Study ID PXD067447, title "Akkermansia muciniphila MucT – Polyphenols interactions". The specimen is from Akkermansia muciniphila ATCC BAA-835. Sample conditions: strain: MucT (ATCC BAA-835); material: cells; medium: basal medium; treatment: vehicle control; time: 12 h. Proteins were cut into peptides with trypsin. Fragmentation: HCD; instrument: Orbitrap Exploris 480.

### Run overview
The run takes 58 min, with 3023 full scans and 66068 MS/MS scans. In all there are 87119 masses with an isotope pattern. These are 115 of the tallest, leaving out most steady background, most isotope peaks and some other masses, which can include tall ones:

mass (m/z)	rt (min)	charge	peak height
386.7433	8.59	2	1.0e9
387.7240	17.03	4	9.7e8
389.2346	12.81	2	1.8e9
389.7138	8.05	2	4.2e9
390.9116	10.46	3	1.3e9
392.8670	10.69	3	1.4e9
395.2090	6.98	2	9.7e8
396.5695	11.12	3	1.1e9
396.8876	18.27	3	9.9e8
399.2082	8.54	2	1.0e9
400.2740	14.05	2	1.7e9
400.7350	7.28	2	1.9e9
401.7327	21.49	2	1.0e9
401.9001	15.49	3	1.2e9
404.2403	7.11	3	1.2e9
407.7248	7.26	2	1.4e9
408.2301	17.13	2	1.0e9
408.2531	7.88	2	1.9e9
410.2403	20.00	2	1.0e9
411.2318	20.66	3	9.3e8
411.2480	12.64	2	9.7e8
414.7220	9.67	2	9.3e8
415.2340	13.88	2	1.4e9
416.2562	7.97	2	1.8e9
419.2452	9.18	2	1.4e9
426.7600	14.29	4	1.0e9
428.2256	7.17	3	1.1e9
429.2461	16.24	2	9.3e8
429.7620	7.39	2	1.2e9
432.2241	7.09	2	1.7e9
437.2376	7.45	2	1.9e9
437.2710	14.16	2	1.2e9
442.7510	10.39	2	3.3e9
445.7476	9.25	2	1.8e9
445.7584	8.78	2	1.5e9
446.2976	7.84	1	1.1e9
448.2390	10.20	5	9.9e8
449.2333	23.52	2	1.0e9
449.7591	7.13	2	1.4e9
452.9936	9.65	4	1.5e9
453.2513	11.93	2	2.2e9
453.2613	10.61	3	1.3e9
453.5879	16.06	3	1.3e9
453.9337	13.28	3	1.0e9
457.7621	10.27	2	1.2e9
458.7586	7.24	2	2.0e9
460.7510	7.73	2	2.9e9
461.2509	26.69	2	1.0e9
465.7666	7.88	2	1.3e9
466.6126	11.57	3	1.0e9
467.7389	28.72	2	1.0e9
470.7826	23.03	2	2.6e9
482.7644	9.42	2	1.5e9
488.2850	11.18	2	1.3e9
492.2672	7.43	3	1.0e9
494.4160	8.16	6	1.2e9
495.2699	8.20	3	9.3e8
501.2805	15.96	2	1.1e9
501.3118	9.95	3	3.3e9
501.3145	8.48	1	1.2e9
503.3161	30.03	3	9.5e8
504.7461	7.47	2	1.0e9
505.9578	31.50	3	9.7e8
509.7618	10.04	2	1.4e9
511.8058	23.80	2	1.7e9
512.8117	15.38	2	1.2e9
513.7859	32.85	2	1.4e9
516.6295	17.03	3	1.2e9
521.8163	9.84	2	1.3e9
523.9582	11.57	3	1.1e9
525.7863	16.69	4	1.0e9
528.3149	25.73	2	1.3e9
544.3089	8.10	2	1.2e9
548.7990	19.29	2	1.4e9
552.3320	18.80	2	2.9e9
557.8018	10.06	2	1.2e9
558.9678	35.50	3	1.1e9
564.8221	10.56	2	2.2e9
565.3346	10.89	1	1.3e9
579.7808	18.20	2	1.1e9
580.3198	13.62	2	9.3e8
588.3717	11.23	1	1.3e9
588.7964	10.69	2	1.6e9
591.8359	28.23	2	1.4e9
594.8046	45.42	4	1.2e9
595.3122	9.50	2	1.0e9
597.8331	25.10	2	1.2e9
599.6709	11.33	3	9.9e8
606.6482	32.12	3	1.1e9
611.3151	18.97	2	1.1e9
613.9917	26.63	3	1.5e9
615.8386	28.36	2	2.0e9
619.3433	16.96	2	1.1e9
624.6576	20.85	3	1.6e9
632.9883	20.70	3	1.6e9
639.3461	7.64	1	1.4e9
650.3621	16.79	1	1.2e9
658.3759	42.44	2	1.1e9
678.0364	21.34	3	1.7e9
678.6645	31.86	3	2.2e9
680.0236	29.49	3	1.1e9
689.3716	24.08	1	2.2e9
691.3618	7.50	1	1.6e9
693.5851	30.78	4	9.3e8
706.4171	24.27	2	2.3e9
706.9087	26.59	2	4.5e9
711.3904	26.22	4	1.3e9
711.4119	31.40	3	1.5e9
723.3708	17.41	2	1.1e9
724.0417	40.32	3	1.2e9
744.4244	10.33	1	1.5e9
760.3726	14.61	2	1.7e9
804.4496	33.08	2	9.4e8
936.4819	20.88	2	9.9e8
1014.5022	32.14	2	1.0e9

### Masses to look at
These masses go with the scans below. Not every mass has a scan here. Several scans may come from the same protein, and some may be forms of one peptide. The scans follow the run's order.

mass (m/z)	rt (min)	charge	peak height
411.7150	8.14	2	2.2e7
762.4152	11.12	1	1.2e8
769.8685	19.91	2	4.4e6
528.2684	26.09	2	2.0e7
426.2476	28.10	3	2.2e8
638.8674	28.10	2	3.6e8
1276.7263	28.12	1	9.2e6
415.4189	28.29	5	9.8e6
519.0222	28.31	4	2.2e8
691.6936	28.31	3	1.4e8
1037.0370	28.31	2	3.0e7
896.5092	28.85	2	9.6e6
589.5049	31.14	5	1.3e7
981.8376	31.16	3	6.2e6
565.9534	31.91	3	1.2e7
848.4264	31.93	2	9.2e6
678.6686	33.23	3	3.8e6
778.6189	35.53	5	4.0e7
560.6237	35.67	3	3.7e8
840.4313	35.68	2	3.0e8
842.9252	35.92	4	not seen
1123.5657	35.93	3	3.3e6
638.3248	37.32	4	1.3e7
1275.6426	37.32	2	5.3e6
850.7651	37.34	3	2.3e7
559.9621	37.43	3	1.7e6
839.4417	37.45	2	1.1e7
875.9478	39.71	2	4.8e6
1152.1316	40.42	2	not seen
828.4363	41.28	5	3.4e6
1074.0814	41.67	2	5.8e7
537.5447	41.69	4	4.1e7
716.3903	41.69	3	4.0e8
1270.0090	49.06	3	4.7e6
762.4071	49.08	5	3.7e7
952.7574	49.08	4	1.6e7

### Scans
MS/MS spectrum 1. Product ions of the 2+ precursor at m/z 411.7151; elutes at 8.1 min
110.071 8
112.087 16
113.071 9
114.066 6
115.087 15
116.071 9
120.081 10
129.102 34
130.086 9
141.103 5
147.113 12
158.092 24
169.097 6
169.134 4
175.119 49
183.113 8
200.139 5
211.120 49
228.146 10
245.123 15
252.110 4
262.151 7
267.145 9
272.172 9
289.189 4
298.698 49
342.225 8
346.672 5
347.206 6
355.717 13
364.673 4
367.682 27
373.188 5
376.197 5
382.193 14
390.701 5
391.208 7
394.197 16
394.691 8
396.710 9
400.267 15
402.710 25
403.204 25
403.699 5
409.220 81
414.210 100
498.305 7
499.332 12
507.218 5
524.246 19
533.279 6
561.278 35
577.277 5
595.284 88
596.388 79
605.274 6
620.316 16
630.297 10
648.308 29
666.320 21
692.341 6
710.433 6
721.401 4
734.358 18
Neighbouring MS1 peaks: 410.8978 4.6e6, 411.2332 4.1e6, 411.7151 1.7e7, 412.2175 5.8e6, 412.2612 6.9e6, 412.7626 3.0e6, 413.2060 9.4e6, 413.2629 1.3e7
Ions assigned: 175.119 (y1), 262.151 (y2), 409.220 (y3), 524.246 (y4), 595.284 (y5), 376.197 (y6++), 228.146 (b2), 414.210 (b4), 561.278 (b5), 648.308 (b6), 158.092 (y1-NH3), 245.123 (y2-NH3), 391.208 (y3-H2O), 507.218 (y4-NH3), 577.277 (y5-H2O), 734.358 (y6-NH3), 367.682 (y6-NH3++), 211.120 (b2-NH3), 630.297 (b6-H2O), 533.279 (a5), 620.316 (a6), 402.710 (parent-H2O++), 403.204 (parent-NH3++), 112.087 (immonium R-NH3), 120.081 (immonium F)
Putative peptide: ARADFSR
Match confidence: 99%
Likely interfering peptide: INPVKPR, 2+, precursor 412.26. Ions: 272.172 (y2), 400.267 (y3), 499.332 (y4), 596.388 (y5), 710.433 (y6)

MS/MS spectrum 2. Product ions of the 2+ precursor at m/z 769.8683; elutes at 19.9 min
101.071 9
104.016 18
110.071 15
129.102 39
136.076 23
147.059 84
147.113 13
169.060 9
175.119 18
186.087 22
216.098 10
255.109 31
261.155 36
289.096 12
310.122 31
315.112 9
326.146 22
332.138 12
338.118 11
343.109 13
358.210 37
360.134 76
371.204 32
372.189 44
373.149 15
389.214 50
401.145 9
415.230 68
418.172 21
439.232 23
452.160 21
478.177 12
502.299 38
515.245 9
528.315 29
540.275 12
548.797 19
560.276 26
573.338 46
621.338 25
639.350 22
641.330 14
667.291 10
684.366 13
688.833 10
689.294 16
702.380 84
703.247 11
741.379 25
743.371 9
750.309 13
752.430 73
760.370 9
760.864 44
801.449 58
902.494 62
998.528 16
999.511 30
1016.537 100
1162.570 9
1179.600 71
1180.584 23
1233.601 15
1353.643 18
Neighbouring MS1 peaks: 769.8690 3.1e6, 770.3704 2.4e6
Ions assigned: 147.113 (y1), 261.155 (y2), 389.214 (y3), 502.299 (y4), 573.338 (y5), 702.380 (y6), 801.449 (y7), 902.494 (y8), 1016.537 (y9), 1179.600 (y10), 1353.643 (y11), 186.087 (b2), 360.134 (b3), 129.102 (y1-H2O), 371.204 (y3-H2O), 372.189 (y3-NH3), 684.366 (y6-H2O), 998.528 (y9-H2O), 999.511 (y9-NH3), 1162.570 (y10-NH3), 169.060 (b2-NH3), 343.109 (b3-NH3), 332.138 (a3), 760.864 (parent-H2O++), 216.098 (internal NT), 289.096 (internal NC[+71.0371]), 310.122 (internal C[+71.0371]Y-CO), 338.118 (internal C[+71.0371]Y), 452.160 (internal NC[+71.0371]Y), 101.071 (immonium Q), 136.076 (immonium Y)
Putative peptide: ANC[+71.0371]YNTVEAIQNK
Match confidence: 90%

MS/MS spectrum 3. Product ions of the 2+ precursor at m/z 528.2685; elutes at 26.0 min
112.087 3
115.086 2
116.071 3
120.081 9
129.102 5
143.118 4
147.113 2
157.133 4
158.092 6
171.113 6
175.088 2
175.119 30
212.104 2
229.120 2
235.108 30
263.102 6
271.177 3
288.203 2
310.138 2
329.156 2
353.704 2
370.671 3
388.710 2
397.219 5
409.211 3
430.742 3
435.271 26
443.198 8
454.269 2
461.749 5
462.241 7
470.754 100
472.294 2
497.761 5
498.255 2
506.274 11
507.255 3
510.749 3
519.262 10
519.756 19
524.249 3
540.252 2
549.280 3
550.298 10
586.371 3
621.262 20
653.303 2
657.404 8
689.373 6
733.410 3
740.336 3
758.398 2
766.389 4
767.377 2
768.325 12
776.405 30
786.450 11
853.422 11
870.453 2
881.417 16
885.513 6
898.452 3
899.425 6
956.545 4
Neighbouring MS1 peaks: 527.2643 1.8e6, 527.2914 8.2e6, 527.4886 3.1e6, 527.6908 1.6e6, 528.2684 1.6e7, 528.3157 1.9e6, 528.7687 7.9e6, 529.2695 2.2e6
Ions assigned: 175.119 (y1), 288.203 (y2), 435.271 (y3), 550.298 (y4), 353.704 (y5++), 397.219 (y6++), 470.754 (y7++), 263.102 (b2), 621.262 (b5), 768.325 (b6), 881.417 (b7), 158.092 (y1-NH3), 271.177 (y2-NH3), 689.373 (y5-NH3), 776.405 (y6-NH3), 388.710 (y6-NH3++), 461.749 (y7-H2O++), 462.241 (y7-NH3++), 235.108 (a2), 740.336 (a6), 853.422 (a7), 519.262 (parent-H2O++), 519.756 (parent-NH3++), 112.087 (immonium R-NH3), 120.081 (immonium F)
Putative peptide: DFSRDFLR
Match confidence: 99%

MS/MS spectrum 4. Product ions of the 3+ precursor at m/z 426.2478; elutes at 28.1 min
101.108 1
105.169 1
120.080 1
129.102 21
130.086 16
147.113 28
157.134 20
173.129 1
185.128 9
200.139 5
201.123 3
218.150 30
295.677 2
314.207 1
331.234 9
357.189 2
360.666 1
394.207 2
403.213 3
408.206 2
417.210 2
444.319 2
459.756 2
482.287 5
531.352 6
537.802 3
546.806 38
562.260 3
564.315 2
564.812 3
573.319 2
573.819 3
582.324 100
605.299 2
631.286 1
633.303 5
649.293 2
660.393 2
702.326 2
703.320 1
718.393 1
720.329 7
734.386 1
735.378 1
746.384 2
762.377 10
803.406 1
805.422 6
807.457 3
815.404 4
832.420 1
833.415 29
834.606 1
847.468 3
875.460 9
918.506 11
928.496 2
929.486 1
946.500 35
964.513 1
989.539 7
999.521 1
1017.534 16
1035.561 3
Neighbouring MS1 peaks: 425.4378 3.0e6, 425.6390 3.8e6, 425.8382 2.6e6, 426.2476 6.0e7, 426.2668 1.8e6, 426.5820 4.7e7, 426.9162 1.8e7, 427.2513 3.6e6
Ions assigned: 147.113 (y1), 218.150 (y2), 331.234 (y3), 444.319 (y4), 531.352 (y5), 660.393 (y6), 807.457 (y7), 482.287 (y8++), 546.806 (y9++), 582.324 (y10++), 185.128 (b2), 746.384 (b6), 833.415 (b7), 417.210 (b7++), 946.500 (b8), 129.102 (y1-H2O), 130.086 (y1-NH3), 200.139 (y2-H2O), 201.123 (y2-NH3), 314.207 (y3-NH3), 537.802 (y9-H2O++), 573.319 (y10-H2O++), 815.404 (b7-H2O), 408.206 (b7-H2O++), 928.496 (b8-H2O), 157.134 (a2), 718.393 (a6), 805.422 (a7), 918.506 (a8), 357.189 (internal AER), 562.260 (internal ERFE), 101.108 (immonium K), 120.080 (immonium F)
Putative peptide: LAERFESLLAK
Match confidence: 99%

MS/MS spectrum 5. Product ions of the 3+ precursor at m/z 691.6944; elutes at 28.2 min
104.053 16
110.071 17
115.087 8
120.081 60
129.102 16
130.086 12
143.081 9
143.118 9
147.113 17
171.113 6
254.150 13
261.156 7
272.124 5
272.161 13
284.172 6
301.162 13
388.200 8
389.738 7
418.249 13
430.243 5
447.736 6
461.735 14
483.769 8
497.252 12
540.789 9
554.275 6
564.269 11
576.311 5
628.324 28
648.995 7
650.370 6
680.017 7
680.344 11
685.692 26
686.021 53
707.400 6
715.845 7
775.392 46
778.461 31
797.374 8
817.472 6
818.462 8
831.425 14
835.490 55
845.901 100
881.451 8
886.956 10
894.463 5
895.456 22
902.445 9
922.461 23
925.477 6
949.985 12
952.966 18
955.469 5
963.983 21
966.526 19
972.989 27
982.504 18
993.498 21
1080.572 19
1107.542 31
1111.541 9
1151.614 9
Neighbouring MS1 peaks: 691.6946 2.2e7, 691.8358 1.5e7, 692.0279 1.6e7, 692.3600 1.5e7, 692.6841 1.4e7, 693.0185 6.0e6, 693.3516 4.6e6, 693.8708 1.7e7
Ions assigned: 147.113 (y1), 284.172 (y2), 389.738 (y6++), 835.490 (y7), 418.249 (y7++), 966.526 (y8), 483.769 (y8++), 1080.572 (y9), 540.789 (y9++), 1151.614 (y10), 576.311 (y10++), 886.956 (y15++), 301.162 (b3), 628.324 (b6), 775.392 (b7), 388.200 (b7++), 922.461 (b8), 461.735 (b8++), 993.498 (b9), 497.252 (b9++), 1107.542 (b10), 554.275 (b10++), 831.425 (b15++), 895.456 (b16++), 963.983 (b17++), 129.102 (y1-H2O), 130.086 (y1-NH3), 818.462 (y7-NH3), 955.469 (b17-NH3++), 894.463 (a8), 685.692 (parent-H2O+++), 686.021 (parent-NH3+++), 104.053 (immonium M), 110.071 (immonium H), 120.081 (immonium F)
Putative peptide: GSRPMVFFANMGPLRQHK
Match confidence: 99%
Likely interfering peptide: AAEEGFSTCLINK, 2+, precursor 691.84. Ions: 143.081 (b2), 261.156 (y2), 272.124 (b3), 925.477 (y8), 982.504 (y9), 1111.541 (y10)

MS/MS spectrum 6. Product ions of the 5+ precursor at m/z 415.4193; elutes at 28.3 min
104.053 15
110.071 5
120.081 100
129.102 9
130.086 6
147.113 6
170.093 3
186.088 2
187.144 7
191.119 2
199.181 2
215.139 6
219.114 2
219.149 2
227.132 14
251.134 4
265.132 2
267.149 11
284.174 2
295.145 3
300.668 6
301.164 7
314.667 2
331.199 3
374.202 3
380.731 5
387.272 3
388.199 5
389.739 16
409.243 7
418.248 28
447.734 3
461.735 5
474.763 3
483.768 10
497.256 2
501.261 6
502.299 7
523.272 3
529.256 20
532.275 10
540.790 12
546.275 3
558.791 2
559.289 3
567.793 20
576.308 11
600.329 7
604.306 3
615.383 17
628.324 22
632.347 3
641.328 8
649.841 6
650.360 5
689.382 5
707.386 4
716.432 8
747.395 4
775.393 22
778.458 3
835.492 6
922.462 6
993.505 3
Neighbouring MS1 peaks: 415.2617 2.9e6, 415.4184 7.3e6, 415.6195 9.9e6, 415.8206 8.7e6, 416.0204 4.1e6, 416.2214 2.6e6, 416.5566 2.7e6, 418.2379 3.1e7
The same neutral mass as scan 5, in a different charge state and at about the same time. The peaks in common include that scan's y1, y2, y6++, y7, y7++, y8++, y9++ and y10++.
Ions assigned: 147.113 (y1), 284.174 (y2), 778.458 (y6), 389.739 (y6++), 835.492 (y7), 418.248 (y7++), 483.768 (y8++), 540.790 (y9++), 576.308 (y10++), 649.841 (y11++), 559.289 (y14+++), 301.164 (b3), 529.256 (b5), 265.132 (b5++), 628.324 (b6), 314.667 (b6++), 775.393 (b7), 388.199 (b7++), 922.462 (b8), 461.735 (b8++), 993.505 (b9), 497.256 (b9++), 129.102 (y1-H2O), 130.086 (y1-NH3), 267.149 (y2-NH3), 532.275 (y9-NH3++), 567.793 (y10-NH3++), 641.328 (y11-NH3++), 501.261 (a5), 600.329 (a6), 747.395 (a7), 186.088 (internal AN), 191.119 (internal FA-CO), 219.114 (internal FA), 295.145 (internal FF), 104.053 (immonium M), 110.071 (immonium H), 120.081 (immonium F)
Putative peptide: GSRPMVFFANMGPLRQHK
Match confidence: 99%

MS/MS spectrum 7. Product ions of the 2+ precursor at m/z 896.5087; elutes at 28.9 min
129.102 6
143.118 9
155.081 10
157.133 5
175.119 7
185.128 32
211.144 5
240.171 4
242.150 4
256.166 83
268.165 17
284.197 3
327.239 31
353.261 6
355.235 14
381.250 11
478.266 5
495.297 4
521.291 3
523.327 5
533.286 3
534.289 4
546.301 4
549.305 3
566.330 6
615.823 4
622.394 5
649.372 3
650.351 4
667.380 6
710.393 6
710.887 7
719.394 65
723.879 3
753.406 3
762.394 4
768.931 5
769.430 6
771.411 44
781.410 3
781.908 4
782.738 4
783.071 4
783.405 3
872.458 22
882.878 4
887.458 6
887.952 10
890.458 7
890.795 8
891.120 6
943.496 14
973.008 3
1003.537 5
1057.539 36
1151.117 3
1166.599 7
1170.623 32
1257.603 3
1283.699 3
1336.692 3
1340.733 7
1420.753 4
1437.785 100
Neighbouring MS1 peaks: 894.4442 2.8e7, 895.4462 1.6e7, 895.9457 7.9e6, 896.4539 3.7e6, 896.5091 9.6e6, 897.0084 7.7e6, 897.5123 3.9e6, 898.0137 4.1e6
Ions assigned: 175.119 (y1), 546.301 (y5), 771.411 (y7), 872.458 (y8), 943.496 (y9), 1057.539 (y10), 1170.623 (y11), 1283.699 (y12), 1340.733 (y13), 1437.785 (y14), 719.394 (y14++), 768.931 (y15++), 185.128 (b2), 256.166 (b3), 355.235 (b4), 622.394 (b7), 753.406 (y7-H2O), 1420.753 (y14-NH3), 710.393 (y14-H2O++), 710.887 (y14-NH3++), 157.133 (a2), 327.239 (a4), 155.081 (internal PG), 242.150 (internal AAV), 268.165 (internal AVP), 284.197 (internal GII), 381.250 (internal PGII), 566.330 (internal PGIINA), 769.430 (y15++ M+1)
Putative peptide: LAAVPGIINATPQGNTVR
Match confidence: 99%

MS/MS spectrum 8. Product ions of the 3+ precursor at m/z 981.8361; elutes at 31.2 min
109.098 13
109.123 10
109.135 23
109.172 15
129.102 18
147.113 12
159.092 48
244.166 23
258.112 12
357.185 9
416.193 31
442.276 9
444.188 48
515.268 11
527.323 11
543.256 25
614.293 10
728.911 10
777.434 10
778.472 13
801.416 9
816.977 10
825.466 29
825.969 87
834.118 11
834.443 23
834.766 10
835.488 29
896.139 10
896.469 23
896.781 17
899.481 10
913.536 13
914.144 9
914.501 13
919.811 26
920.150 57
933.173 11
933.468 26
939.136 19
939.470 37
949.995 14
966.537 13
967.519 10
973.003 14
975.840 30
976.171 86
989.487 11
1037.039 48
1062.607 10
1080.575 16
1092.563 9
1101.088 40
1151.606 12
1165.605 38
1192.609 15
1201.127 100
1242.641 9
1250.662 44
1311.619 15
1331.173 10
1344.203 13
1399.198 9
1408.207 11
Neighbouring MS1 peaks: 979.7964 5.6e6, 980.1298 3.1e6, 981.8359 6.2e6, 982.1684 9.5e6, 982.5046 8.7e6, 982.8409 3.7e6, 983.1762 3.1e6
Compared with scan 5, this peptide measures about 870.43 Da heavier. Shared peaks include that scan's y1, y7, y8, y9 and y10. Moved by the same mass, divided by the ion's charge: scan 5's b10++ to 989.487 (b18++ here), b17++ to 1399.198 (b25++ here).
Ions assigned: 147.113 (y1), 778.472 (y6), 835.488 (y7), 966.537 (y8), 1080.575 (y9), 1151.606 (y10), 1037.039 (y18++), 1101.088 (y19++), 1165.605 (y20++), 1201.127 (y21++), 1250.662 (y22++), 896.139 (y23+++), 919.811 (y24+++), 258.112 (b3), 444.188 (b4), 543.256 (b5), 614.293 (b6), 989.487 (b18++), 1399.198 (b25++), 129.102 (y1-H2O), 1092.563 (y19-NH3++), 1192.609 (y21-NH3++), 416.193 (a4), 975.840 (parent-H2O+++), 976.171 (parent-NH3+++), 159.092 (immonium W), 896.469 (y23+++ M+1), 920.150 (y24+++ M+1)
Putative peptide: ADAWVAEKGSRPMVFFANMGPLRQHK
Match confidence: 90%

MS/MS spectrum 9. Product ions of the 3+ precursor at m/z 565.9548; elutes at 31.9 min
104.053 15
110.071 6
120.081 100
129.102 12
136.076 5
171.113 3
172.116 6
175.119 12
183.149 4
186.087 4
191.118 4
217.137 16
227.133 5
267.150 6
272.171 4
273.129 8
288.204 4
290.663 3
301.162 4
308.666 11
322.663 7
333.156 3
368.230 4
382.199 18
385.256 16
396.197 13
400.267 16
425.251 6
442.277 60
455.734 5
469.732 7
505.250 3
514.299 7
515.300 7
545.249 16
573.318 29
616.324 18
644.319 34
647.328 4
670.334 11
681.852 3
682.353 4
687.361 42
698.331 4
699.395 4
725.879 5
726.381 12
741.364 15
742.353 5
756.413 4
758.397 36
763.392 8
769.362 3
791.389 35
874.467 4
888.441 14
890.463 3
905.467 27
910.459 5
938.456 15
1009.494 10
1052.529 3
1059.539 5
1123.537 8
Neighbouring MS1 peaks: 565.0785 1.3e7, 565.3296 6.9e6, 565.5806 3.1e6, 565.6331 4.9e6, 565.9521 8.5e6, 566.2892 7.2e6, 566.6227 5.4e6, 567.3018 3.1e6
Against scan 6, this peptide measures about 377.22 Da lighter. The peaks in common include that scan's b3. Shifted by that mass, divided by the ion's charge: scan 6's b8 to 545.249 (b5 here), b8++ to 273.129 (b5++ here).
Ions assigned: 175.119 (y1), 288.204 (y2), 385.256 (y3), 442.277 (y4), 573.318 (y5), 687.361 (y6), 758.397 (y7), 905.467 (y8), 1052.529 (y9), 301.162 (b3), 545.249 (b5), 273.129 (b5++), 644.319 (b6), 322.663 (b6++), 791.389 (b7), 396.197 (b7++), 938.456 (b8), 469.732 (b8++), 1009.494 (b9), 505.250 (b9++), 1123.537 (b10), 368.230 (y3-NH3), 425.251 (y4-NH3), 670.334 (y6-NH3), 741.364 (y7-NH3), 888.441 (y8-NH3), 1059.539 (b10-CH4SO), 616.324 (a6), 763.392 (a7), 910.459 (a8), 186.087 (internal AN), 333.156 (internal FAN), 104.053 (immonium M), 120.081 (immonium F)
Putative peptide: GSRPM[+15.9949]VFFANMGPLR
Match confidence: 99%

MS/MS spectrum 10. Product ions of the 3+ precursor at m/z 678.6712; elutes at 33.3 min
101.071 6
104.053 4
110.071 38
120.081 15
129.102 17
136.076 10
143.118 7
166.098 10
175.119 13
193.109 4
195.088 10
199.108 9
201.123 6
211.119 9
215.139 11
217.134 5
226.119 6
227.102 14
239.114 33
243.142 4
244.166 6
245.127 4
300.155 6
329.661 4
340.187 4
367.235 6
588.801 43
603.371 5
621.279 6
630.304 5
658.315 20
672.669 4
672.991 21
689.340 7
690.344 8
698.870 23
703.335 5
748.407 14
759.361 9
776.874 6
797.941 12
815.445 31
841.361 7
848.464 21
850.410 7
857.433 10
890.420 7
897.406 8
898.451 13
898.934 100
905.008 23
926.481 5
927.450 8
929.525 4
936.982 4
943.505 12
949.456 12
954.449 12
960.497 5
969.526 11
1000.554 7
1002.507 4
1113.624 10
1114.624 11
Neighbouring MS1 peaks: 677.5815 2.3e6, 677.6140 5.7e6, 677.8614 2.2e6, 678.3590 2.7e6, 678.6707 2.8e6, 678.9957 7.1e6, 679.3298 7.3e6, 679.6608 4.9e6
Ions assigned: 175.119 (y1), 658.315 (y6), 329.661 (y6++), 759.361 (y7), 630.304 (y12++), 101.071 (a2), 672.669 (parent-H2O+++), 672.991 (parent-NH3+++), 120.081 (immonium F), 136.076 (immonium Y)
Putative peptide: AGGLDVVYPAGFQTPEDAAR
Match confidence: 80%
Other possibilities: anything else (confidence 20%)

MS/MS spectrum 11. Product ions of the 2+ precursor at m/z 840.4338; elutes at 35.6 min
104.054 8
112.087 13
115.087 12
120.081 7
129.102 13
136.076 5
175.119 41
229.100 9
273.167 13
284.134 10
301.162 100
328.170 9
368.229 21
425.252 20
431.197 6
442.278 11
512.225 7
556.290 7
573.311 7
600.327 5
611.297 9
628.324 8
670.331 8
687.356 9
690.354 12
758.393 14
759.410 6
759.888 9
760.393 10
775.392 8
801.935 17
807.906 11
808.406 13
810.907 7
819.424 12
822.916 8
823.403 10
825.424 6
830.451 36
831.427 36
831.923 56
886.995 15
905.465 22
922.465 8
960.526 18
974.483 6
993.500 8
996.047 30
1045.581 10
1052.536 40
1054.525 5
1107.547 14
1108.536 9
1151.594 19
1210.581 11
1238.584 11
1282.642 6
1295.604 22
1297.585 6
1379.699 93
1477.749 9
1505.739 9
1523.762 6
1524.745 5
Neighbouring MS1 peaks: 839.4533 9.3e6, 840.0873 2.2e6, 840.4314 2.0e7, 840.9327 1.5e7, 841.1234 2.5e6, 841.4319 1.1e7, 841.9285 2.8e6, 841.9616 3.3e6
Against scan 9, the neutral mass is about 15.99 Da lighter. Recurring here: scan 9's b3, y1, y4, y5, y6, y7, y8 and y9. Shifted by that mass: that scan's b6 to 628.324, b7 to 775.392, b8 to 922.465, b9 to 993.500, b10 to 1107.547.
Ions assigned: 175.119 (y1), 442.278 (y4), 573.311 (y5), 687.356 (y6), 758.393 (y7), 905.465 (y8), 1052.536 (y9), 1151.594 (y10), 1282.642 (y11), 1379.699 (y12), 690.354 (y12++), 301.162 (b3), 628.324 (b6), 775.392 (b7), 922.465 (b8), 993.500 (b9), 1107.547 (b10), 1238.584 (b11), 1295.604 (b12), 1505.739 (b14), 368.229 (y3-NH3), 425.252 (y4-NH3), 556.290 (y5-NH3), 670.331 (y6-NH3), 759.888 (y13-NH3++), 284.134 (b3-NH3), 512.225 (b5-NH3), 611.297 (b6-NH3), 273.167 (a3), 600.327 (a6), 1210.581 (a11), 1477.749 (a14), 831.427 (parent-H2O++), 831.923 (parent-NH3++), 229.100 (internal PM), 328.170 (internal PMV), 104.054 (immonium M), 112.087 (immonium R-NH3), 120.081 (immonium F), 760.393 (y13-NH3++ M+1)
Putative peptide: GSRPMVFFANMGPLR
Match confidence: 99%

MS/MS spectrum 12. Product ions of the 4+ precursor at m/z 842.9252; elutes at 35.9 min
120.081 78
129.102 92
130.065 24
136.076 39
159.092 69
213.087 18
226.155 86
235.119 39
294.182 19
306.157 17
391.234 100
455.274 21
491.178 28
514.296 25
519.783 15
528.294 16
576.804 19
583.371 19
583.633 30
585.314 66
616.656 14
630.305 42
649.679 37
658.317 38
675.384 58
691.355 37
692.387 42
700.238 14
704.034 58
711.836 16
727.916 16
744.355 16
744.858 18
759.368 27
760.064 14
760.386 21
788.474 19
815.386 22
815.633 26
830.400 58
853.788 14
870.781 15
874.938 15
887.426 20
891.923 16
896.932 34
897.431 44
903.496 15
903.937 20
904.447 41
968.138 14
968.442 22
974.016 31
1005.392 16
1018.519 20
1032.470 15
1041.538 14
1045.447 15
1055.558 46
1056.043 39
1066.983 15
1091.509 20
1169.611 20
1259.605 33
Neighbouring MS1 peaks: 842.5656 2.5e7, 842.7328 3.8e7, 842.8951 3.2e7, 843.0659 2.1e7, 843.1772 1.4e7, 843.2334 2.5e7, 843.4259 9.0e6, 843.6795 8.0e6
Ions assigned: 658.317 (y6), 759.368 (y7), 887.426 (y8), 1091.509 (y10), 1259.605 (y12), 630.305 (y12++), 711.836 (y13++), 583.633 (b16+++), 616.656 (b17+++), 974.016 (b18++), 649.679 (b18+++), 704.034 (b19+++), 760.064 (b21+++), 870.781 (b24+++), 120.081 (immonium F), 136.076 (immonium Y)
Putative peptide: ARADFSRDFLRAGGLDVVYPAGFQTPEDAAR
Match confidence: 90%

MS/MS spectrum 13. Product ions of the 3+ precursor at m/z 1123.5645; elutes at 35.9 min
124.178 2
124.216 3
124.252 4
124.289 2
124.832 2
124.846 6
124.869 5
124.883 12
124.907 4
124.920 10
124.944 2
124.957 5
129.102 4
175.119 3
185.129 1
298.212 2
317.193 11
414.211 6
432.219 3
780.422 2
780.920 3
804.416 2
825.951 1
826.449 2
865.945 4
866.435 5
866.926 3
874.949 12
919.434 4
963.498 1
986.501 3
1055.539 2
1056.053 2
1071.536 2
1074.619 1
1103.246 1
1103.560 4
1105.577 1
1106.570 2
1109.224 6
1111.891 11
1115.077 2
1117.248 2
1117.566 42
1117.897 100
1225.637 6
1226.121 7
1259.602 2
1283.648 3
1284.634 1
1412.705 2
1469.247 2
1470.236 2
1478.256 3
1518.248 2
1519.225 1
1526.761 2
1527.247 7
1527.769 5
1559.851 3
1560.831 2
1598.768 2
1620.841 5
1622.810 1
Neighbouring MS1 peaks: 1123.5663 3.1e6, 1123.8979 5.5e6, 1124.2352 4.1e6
Ions assigned: 175.119 (y1), 317.193 (y3), 432.219 (y4), 1259.602 (y12), 1225.637 (y23++), 1478.256 (y27++), 414.211 (b4), 804.416 (b7), 919.434 (b8), 874.949 (b16++), 1055.539 (b19++), 1469.247 (b27++), 1526.761 (b28++), 1527.247 (y28-NH3++), 865.945 (b16-H2O++), 866.435 (b16-NH3++), 1518.248 (b28-NH3++), 1117.566 (parent-H2O+++), 1117.897 (parent-NH3+++)
Putative peptide: ARADFSRDFLRAGGLDVVYPAGFQTPEDAAR
Match confidence: 90%

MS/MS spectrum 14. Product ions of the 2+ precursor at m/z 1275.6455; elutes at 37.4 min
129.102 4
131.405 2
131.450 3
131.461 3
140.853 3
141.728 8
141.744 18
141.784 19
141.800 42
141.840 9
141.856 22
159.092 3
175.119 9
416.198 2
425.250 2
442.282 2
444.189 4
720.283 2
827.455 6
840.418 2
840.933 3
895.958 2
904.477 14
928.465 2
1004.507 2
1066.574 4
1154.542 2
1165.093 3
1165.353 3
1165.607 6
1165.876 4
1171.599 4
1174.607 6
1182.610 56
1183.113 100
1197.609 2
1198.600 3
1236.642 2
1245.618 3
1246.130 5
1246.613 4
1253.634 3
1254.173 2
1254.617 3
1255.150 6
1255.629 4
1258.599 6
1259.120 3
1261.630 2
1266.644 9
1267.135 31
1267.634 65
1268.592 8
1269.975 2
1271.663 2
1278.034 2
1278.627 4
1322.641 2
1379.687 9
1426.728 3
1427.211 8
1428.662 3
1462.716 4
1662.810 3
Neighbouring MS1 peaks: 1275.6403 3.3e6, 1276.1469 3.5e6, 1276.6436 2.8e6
Compared with scan 8, this peptide measures about 393.21 Da lighter. The peaks in common include that scan's b4. Shifted by that mass, divided by the ion's charge: scan 8's y7 to 442.282 (y4 here), y18++ to 840.418 (y15++ here), y19++ to 904.477 (y16++ here), y21++ to 1004.507 (y18++ here).
Ions assigned: 175.119 (y1), 442.282 (y4), 1379.687 (y12), 840.418 (y15++), 904.477 (y16++), 1004.507 (y18++), 1182.610 (y21++), 444.189 (b4), 928.465 (b9), 1171.599 (b11), 425.250 (y4-NH3), 1662.810 (y15-NH3), 895.958 (y16-NH3++), 1154.542 (b11-NH3), 1266.644 (parent-H2O++), 1267.135 (parent-NH3++), 159.092 (immonium W), 1183.113 (y21++ M+1), 1267.634 (parent-NH3++ M+1)
Putative peptide: ADAWVAEKGSRPMVFFANMGPLR
Match confidence: 90%

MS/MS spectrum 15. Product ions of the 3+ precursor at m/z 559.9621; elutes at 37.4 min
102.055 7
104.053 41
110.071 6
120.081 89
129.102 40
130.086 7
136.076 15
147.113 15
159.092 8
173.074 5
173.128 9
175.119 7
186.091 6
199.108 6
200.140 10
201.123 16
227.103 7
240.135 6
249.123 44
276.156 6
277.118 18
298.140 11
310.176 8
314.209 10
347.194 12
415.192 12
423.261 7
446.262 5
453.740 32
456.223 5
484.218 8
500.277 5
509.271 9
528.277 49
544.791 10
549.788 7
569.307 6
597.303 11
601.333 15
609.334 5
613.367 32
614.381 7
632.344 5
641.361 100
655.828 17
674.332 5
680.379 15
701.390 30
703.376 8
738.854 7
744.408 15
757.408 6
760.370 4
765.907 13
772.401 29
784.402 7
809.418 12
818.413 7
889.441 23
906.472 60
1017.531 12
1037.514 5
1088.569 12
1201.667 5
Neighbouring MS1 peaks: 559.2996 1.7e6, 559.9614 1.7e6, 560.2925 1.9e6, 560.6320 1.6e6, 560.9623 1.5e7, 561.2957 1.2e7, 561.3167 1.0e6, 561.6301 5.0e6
Ions assigned: 147.113 (y1), 276.156 (y2), 347.194 (y3), 446.262 (y4), 632.344 (y5), 703.376 (y6), 818.413 (y7), 889.441 (y8), 1017.531 (y9), 509.271 (y9++), 1088.569 (y10), 544.791 (y10++), 1201.667 (y11), 601.333 (y11++), 701.390 (y13++), 765.907 (y14++), 277.118 (b2), 129.102 (y1-H2O), 130.086 (y1-NH3), 757.408 (y14-NH3++), 249.123 (a2), 314.209 (internal SLL), 102.055 (immonium E), 120.081 (immonium F), 159.092 (immonium W)
Putative peptide: FESLLAKADAWVAEK
Match confidence: 90%
Likely interfering peptide: REELIMPEAWLYK, 3+, precursor 559.96. Ions: 310.176 (y2), 415.192 (b3), 423.261 (y3), 528.277 (b4), 641.361 (b5), 680.379 (y5), 772.401 (b6), 809.418 (y6), 906.472 (y7), 1037.514 (y8)

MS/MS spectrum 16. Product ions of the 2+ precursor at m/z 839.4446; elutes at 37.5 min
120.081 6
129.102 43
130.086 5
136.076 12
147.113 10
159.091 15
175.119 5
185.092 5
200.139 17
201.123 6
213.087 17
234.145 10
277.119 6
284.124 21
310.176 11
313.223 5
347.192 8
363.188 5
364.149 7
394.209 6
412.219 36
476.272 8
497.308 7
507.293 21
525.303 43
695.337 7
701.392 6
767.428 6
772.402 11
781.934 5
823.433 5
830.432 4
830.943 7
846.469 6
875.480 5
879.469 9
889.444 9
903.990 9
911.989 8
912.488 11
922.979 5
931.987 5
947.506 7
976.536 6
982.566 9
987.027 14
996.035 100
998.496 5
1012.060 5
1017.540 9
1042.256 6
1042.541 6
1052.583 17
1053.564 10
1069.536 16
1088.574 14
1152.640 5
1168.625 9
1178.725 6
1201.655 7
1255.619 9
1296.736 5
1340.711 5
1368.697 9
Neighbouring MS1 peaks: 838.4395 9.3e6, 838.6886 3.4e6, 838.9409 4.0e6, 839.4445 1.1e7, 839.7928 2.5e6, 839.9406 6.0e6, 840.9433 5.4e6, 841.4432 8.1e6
The same neutral mass as scan 15, in a different charge state and at about the same time. The peaks in common include scan 15's b2, y1, y3, y8, y9, y10, y11 and y13++.
Ions assigned: 147.113 (y1), 347.192 (y3), 889.444 (y8), 1017.540 (y9), 1088.574 (y10), 1201.655 (y11), 701.392 (y13++), 277.119 (b2), 364.149 (b3), 129.102 (y1-H2O), 130.086 (y1-NH3), 1296.736 (y12-H2O), 830.432 (parent-H2O++), 120.081 (immonium F), 159.091 (immonium W)
Putative peptide: FESLLAKADAWVAEK
Match confidence: 99%

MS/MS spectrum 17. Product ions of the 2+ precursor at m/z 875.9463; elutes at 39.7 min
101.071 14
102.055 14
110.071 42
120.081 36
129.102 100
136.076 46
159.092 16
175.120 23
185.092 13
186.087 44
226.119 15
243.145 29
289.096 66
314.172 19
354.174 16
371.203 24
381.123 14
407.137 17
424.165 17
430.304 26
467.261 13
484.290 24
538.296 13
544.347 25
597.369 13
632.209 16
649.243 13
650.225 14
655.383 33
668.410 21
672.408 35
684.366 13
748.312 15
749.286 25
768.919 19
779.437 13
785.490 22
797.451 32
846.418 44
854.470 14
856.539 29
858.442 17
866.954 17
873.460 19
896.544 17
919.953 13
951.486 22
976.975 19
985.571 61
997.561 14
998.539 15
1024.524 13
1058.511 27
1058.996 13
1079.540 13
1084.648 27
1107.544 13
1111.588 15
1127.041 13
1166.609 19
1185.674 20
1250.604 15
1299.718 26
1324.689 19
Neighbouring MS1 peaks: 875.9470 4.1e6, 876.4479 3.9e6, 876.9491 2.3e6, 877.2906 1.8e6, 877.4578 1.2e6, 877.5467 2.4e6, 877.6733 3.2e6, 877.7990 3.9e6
Ions assigned: 430.304 (y4), 544.347 (y5), 672.408 (y6), 785.490 (y7), 856.539 (y8), 985.571 (y9), 1084.648 (y10), 1185.674 (y11), 1299.718 (y12), 186.087 (b2), 289.096 (b3), 655.383 (y6-NH3), 484.290 (y9-H2O++), 649.243 (b6-H2O), 650.225 (b6-NH3), 748.312 (b7-H2O), 749.286 (b7-NH3), 314.172 (internal EAI), 371.203 (internal QNK), 381.123 (internal NCY), 101.071 (immonium Q), 102.055 (immonium E), 136.076 (immonium Y)
Putative peptide: ANCYNTVEAIQNKIGL
Match confidence: 99%

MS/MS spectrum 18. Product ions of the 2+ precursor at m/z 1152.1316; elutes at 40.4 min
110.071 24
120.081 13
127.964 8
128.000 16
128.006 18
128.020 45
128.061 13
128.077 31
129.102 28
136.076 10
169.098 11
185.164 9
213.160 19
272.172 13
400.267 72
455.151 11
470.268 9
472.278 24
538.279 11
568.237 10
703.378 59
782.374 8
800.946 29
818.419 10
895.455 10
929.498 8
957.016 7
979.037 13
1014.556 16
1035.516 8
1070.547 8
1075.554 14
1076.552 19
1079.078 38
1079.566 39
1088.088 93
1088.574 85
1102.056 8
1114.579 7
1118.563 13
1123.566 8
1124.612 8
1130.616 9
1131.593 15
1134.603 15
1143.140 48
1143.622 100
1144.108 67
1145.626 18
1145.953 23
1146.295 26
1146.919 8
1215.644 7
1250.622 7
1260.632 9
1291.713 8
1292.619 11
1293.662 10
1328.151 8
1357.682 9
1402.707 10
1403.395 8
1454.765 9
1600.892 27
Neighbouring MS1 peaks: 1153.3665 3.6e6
Ions assigned: 703.378 (y6), 1088.574 (y10), 470.268 (b4), 1600.892 (b14), 800.946 (b14++), 929.498 (b16++), 979.037 (b17++), 1014.556 (b18++), 1079.078 (b19++), 129.102 (y1-H2O), 1143.622 (parent-NH3++), 120.081 (immonium F)
Putative peptide: RLAERFESLLAKADAWVAEK
Match confidence: 90%

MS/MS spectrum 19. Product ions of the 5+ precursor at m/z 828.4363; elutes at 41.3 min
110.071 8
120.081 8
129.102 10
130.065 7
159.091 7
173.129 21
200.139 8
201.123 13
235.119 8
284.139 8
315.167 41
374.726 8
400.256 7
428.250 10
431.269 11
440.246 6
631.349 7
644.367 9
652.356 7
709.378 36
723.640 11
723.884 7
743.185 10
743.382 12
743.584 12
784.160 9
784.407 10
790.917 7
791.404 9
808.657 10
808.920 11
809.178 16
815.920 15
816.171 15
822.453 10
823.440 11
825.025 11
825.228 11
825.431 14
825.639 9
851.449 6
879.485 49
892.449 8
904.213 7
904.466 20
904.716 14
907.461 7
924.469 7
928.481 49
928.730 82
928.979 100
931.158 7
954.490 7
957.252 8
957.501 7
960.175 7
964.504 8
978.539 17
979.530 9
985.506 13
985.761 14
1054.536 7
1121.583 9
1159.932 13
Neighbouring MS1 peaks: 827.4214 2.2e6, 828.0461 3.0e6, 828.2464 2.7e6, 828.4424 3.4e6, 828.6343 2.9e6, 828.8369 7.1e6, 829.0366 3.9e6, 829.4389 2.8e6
Ions assigned: no assignments
Putative peptide: no reliable match

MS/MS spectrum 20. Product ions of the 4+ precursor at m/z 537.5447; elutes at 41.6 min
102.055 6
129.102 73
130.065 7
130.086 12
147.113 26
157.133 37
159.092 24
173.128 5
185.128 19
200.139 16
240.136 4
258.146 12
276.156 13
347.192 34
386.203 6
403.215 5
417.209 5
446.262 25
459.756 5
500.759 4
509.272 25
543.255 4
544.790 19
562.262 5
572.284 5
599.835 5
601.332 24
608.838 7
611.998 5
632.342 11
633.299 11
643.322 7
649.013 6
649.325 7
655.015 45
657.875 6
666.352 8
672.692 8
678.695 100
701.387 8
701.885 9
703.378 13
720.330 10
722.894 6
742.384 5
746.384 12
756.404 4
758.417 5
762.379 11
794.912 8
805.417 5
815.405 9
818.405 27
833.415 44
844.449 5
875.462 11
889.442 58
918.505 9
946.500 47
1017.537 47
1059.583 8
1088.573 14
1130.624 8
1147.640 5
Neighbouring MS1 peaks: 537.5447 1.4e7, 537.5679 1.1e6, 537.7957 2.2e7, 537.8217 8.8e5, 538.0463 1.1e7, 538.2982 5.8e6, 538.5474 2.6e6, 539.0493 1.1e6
Against scan 18, this peptide measures about 156.10 Da lighter. Shared peaks include that scan's y6 and y10. Shifted by that mass, divided by the ion's charge: scan 18's b14++ to 722.894 (b13++ here).
Ions assigned: 147.113 (y1), 276.156 (y2), 347.192 (y3), 446.262 (y4), 632.342 (y5), 703.378 (y6), 818.405 (y7), 889.442 (y8), 1017.537 (y9), 509.272 (y9++), 1088.573 (y10), 544.790 (y10++), 601.332 (y11++), 657.875 (y12++), 701.387 (y13++), 611.998 (y16+++), 655.015 (y17+++), 678.695 (y18+++), 185.128 (b2), 746.384 (b6), 833.415 (b7), 417.209 (b7++), 946.500 (b8), 1059.583 (b9), 1130.624 (b10), 722.894 (b13++), 758.417 (b14++), 129.102 (y1-H2O), 130.086 (y1-NH3), 258.146 (y2-H2O), 500.759 (y9-NH3++), 815.405 (b7-H2O), 157.133 (a2), 805.417 (a7), 918.505 (a8), 200.139 (internal AK), 386.203 (internal AKAD), 562.262 (internal ERFE), 102.055 (immonium E), 159.092 (immonium W), 701.885 (y13++ M+1)
Putative peptide: LAERFESLLAKADAWVAEK
Match confidence: 99%

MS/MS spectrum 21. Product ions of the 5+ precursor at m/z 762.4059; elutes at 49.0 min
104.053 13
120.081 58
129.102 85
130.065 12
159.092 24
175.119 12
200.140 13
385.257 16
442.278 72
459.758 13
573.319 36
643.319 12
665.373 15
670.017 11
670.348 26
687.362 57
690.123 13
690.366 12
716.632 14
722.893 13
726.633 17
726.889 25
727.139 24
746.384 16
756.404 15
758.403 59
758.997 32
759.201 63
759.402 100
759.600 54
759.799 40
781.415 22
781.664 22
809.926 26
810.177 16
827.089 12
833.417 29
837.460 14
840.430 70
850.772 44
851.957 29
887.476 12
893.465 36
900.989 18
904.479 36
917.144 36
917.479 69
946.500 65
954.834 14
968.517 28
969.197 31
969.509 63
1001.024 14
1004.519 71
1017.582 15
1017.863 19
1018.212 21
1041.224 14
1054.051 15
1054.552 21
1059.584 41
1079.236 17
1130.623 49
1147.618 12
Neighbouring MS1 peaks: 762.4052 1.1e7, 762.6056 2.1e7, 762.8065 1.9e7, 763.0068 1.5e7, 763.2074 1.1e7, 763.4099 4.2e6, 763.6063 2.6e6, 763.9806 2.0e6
Relative to scan 14, the neutral mass is about 1257.72 Da heavier. Shared peaks include that scan's y1, y4, y15++, y16++ and y18++.
Ions assigned: 175.119 (y1), 385.257 (y3), 442.278 (y4), 573.319 (y5), 687.362 (y6), 758.403 (y7), 840.430 (y15++), 904.479 (y16++), 1004.519 (y18++), 670.017 (y18+++), 1054.051 (y19++), 827.089 (y22+++), 850.772 (y23+++), 893.465 (y24+++), 917.144 (y25+++), 954.834 (y26+++), 746.384 (b6), 833.417 (b7), 946.500 (b8), 1059.584 (b9), 1130.623 (b10), 722.893 (b13++), 900.989 (b16++), 1001.024 (b18++), 968.517 (b26+++), 1041.224 (b28+++), 1079.236 (b29+++), 758.997 (parent-NH3^5), 200.140 (internal AK), 104.053 (immonium M), 120.081 (immonium F), 159.092 (immonium W), 670.348 (y18+++ M+1), 759.201 (parent-NH3^5 M+1), 759.402 (parent-NH3^5 M+2), 759.600 (parent-NH3^5 M+3), 917.479 (y25+++ M+1), 1054.552 (y19++ M+1)
Putative peptide: LAERFESLLAKADAWVAEKGSRPMVFFANMGPLR
Match confidence: 99%

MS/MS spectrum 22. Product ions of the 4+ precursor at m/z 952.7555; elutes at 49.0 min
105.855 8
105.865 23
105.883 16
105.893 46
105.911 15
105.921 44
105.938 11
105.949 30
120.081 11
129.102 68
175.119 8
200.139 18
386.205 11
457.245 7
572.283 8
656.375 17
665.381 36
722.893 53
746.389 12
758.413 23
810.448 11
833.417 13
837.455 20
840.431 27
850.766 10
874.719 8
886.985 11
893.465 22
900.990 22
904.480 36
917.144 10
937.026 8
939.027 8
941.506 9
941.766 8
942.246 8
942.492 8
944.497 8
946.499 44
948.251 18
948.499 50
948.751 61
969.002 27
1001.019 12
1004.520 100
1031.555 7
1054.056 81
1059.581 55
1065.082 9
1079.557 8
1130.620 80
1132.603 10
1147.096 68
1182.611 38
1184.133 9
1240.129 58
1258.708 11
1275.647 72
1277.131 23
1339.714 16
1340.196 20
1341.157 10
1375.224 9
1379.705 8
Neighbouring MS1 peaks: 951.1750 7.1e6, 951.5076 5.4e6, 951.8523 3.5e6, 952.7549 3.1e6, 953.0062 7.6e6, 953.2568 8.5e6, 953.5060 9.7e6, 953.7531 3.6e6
The same neutral mass as scan 21, at another charge and at about the same time. Recurring here: that scan's y1, y15++, y16++, y18++, y19++, y23+++, y24+++ and y25+++.
Ions assigned: 175.119 (y1), 1379.705 (y12), 840.431 (y15++), 904.480 (y16++), 969.002 (y17++), 1004.520 (y18++), 1054.056 (y19++), 1147.096 (y20++), 1182.611 (y21++), 1240.129 (y22++), 1275.647 (y23++), 850.766 (y23+++), 893.465 (y24+++), 1375.224 (y25++), 917.144 (y25+++), 746.389 (b6), 833.417 (b7), 946.499 (b8), 1059.581 (b9), 1130.620 (b10), 1258.708 (b11), 665.381 (b12++), 722.893 (b13++), 900.990 (b16++), 1001.019 (b18++), 1065.082 (b19++), 810.448 (b22+++), 656.375 (b12-H2O++), 948.251 (parent-H2O++++), 948.499 (parent-NH3++++), 200.139 (internal AK), 386.205 (internal AKAD), 120.081 (immonium F), 948.751 (parent-NH3++++ M+1)
Putative peptide: LAERFESLLAKADAWVAEKGSRPMVFFANMGPLR
Match confidence: 99%

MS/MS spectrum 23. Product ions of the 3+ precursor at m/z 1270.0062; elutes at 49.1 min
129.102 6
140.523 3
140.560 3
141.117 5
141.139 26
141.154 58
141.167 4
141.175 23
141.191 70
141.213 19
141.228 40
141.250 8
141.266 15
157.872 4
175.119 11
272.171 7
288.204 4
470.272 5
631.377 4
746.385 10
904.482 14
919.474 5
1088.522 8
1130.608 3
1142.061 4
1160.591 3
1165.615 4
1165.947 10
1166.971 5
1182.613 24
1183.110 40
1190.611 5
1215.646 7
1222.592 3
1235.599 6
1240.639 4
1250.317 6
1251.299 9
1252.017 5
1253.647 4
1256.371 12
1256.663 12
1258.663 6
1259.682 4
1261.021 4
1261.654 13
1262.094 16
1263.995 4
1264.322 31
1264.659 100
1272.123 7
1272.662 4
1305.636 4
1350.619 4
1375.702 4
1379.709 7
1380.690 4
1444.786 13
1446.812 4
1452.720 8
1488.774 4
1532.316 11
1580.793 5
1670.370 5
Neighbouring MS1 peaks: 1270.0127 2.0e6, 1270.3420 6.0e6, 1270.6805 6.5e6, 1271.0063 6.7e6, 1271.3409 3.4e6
The same neutral mass as scan 21, in a different charge state and at about the same time. The peaks in common include that scan's b6, b10, y1 and y16++.
Ions assigned: 175.119 (y1), 288.204 (y2), 1379.709 (y12), 904.482 (y16++), 1182.613 (y21++), 1165.615 (y31+++), 470.272 (b4), 746.385 (b6), 1130.608 (b10), 1444.786 (b13), 1263.995 (parent-H2O+++), 1264.322 (parent-NH3+++), 1165.947 (y31+++ M+1), 1183.110 (y21++ M+1), 1264.659 (parent-NH3+++ M+1)
Putative peptide: LAERFESLLAKADAWVAEKGSRPMVFFANMGPLR
Match confidence: 60%
Other possibilities: anything else (confidence 40%)
Likely interfering peptide: AWNLCDEKKFDEAMEVLTELR, 2+, precursor 1270.61. Ions: 631.377 (y5), 1088.522 (b9), 1190.611 (y10), 1305.636 (y11), 1350.619 (b11), 1580.793 (y13)

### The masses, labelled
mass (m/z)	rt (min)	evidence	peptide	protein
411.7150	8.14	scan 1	ARADFSR	Methylmalonyl-CoA mutase (B2UNS9)
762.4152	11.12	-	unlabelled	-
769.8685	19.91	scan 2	ANC[+71.0371]YNTVEAIQNK	Methylmalonyl-CoA mutase (B2UNS9)
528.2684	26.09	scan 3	DFSRDFLR	Methylmalonyl-CoA mutase (B2UNS9)
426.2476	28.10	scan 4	LAERFESLLAK	Methylmalonyl-CoA mutase (B2UNS9)
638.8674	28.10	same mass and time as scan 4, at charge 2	LAERFESLLAK	Methylmalonyl-CoA mutase (B2UNS9)
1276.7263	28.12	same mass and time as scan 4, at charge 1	LAERFESLLAK	Methylmalonyl-CoA mutase (B2UNS9)
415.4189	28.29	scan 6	GSRPMVFFANMGPLRQHK	Methylmalonyl-CoA mutase (B2UNS9)
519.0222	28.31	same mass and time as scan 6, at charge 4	GSRPMVFFANMGPLRQHK	Methylmalonyl-CoA mutase (B2UNS9)
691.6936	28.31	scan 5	GSRPMVFFANMGPLRQHK	Methylmalonyl-CoA mutase (B2UNS9)
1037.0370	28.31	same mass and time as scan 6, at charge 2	GSRPMVFFANMGPLRQHK	Methylmalonyl-CoA mutase (B2UNS9)
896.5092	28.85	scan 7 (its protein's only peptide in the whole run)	LAAVPGIINATPQGNTVR	ABC transporter related (B2UKT2) (rests on one peptide)
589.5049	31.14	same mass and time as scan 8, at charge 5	ADAWVAEKGSRPMVFFANMGPLRQHK	Methylmalonyl-CoA mutase (B2UNS9)
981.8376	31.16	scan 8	ADAWVAEKGSRPMVFFANMGPLRQHK	Methylmalonyl-CoA mutase (B2UNS9)
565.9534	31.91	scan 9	GSRPM[+15.9949]VFFANMGPLR	Methylmalonyl-CoA mutase (B2UNS9)
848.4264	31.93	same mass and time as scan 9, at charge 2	GSRPM[+15.9949]VFFANMGPLR	Methylmalonyl-CoA mutase (B2UNS9)
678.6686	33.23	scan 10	AGGLDVVYPAGFQTPEDAAR (uncertain)	Methylmalonyl-CoA mutase (B2UNS9), if the peptide is right
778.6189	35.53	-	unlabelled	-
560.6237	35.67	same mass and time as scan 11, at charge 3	GSRPMVFFANMGPLR	Methylmalonyl-CoA mutase (B2UNS9)
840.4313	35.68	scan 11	GSRPMVFFANMGPLR	Methylmalonyl-CoA mutase (B2UNS9)
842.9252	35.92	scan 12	ARADFSRDFLRAGGLDVVYPAGFQTPEDAAR	Methylmalonyl-CoA mutase (B2UNS9)
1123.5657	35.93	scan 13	ARADFSRDFLRAGGLDVVYPAGFQTPEDAAR	Methylmalonyl-CoA mutase (B2UNS9)
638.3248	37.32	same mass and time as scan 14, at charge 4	ADAWVAEKGSRPMVFFANMGPLR	Methylmalonyl-CoA mutase (B2UNS9)
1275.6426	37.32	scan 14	ADAWVAEKGSRPMVFFANMGPLR	Methylmalonyl-CoA mutase (B2UNS9)
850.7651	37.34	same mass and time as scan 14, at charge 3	ADAWVAEKGSRPMVFFANMGPLR	Methylmalonyl-CoA mutase (B2UNS9)
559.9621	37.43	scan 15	FESLLAKADAWVAEK	Methylmalonyl-CoA mutase (B2UNS9)
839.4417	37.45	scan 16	FESLLAKADAWVAEK	Methylmalonyl-CoA mutase (B2UNS9)
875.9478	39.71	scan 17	ANCYNTVEAIQNKIGL	Methylmalonyl-CoA mutase (B2UNS9)
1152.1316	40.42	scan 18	RLAERFESLLAKADAWVAEK	Methylmalonyl-CoA mutase (B2UNS9)
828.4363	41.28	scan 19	unlabelled	-
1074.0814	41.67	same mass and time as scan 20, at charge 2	LAERFESLLAKADAWVAEK	Methylmalonyl-CoA mutase (B2UNS9)
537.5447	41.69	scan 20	LAERFESLLAKADAWVAEK	Methylmalonyl-CoA mutase (B2UNS9)
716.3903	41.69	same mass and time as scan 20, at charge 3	LAERFESLLAKADAWVAEK	Methylmalonyl-CoA mutase (B2UNS9)
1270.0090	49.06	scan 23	LAERFESLLAKADAWVAEKGSRPMVFFANMGPLR (uncertain)	Methylmalonyl-CoA mutase (B2UNS9), if the peptide is right
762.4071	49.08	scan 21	LAERFESLLAKADAWVAEKGSRPMVFFANMGPLR	Methylmalonyl-CoA mutase (B2UNS9)
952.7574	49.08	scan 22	LAERFESLLAKADAWVAEKGSRPMVFFANMGPLR	Methylmalonyl-CoA mutase (B2UNS9)

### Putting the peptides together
- Scans 1, 2, 3, 4, 5, 6, 8, 9, 11, 12, 13, 14, 15, 16, 17, 18, 20, 21 and 22: 14 peptides of Methylmalonyl-CoA mutase (Amuc_1984, B2UNS9). These scans cover residues 536-604 and 669-684 of its 684 residues. Scans 10 and 23 may belong here too.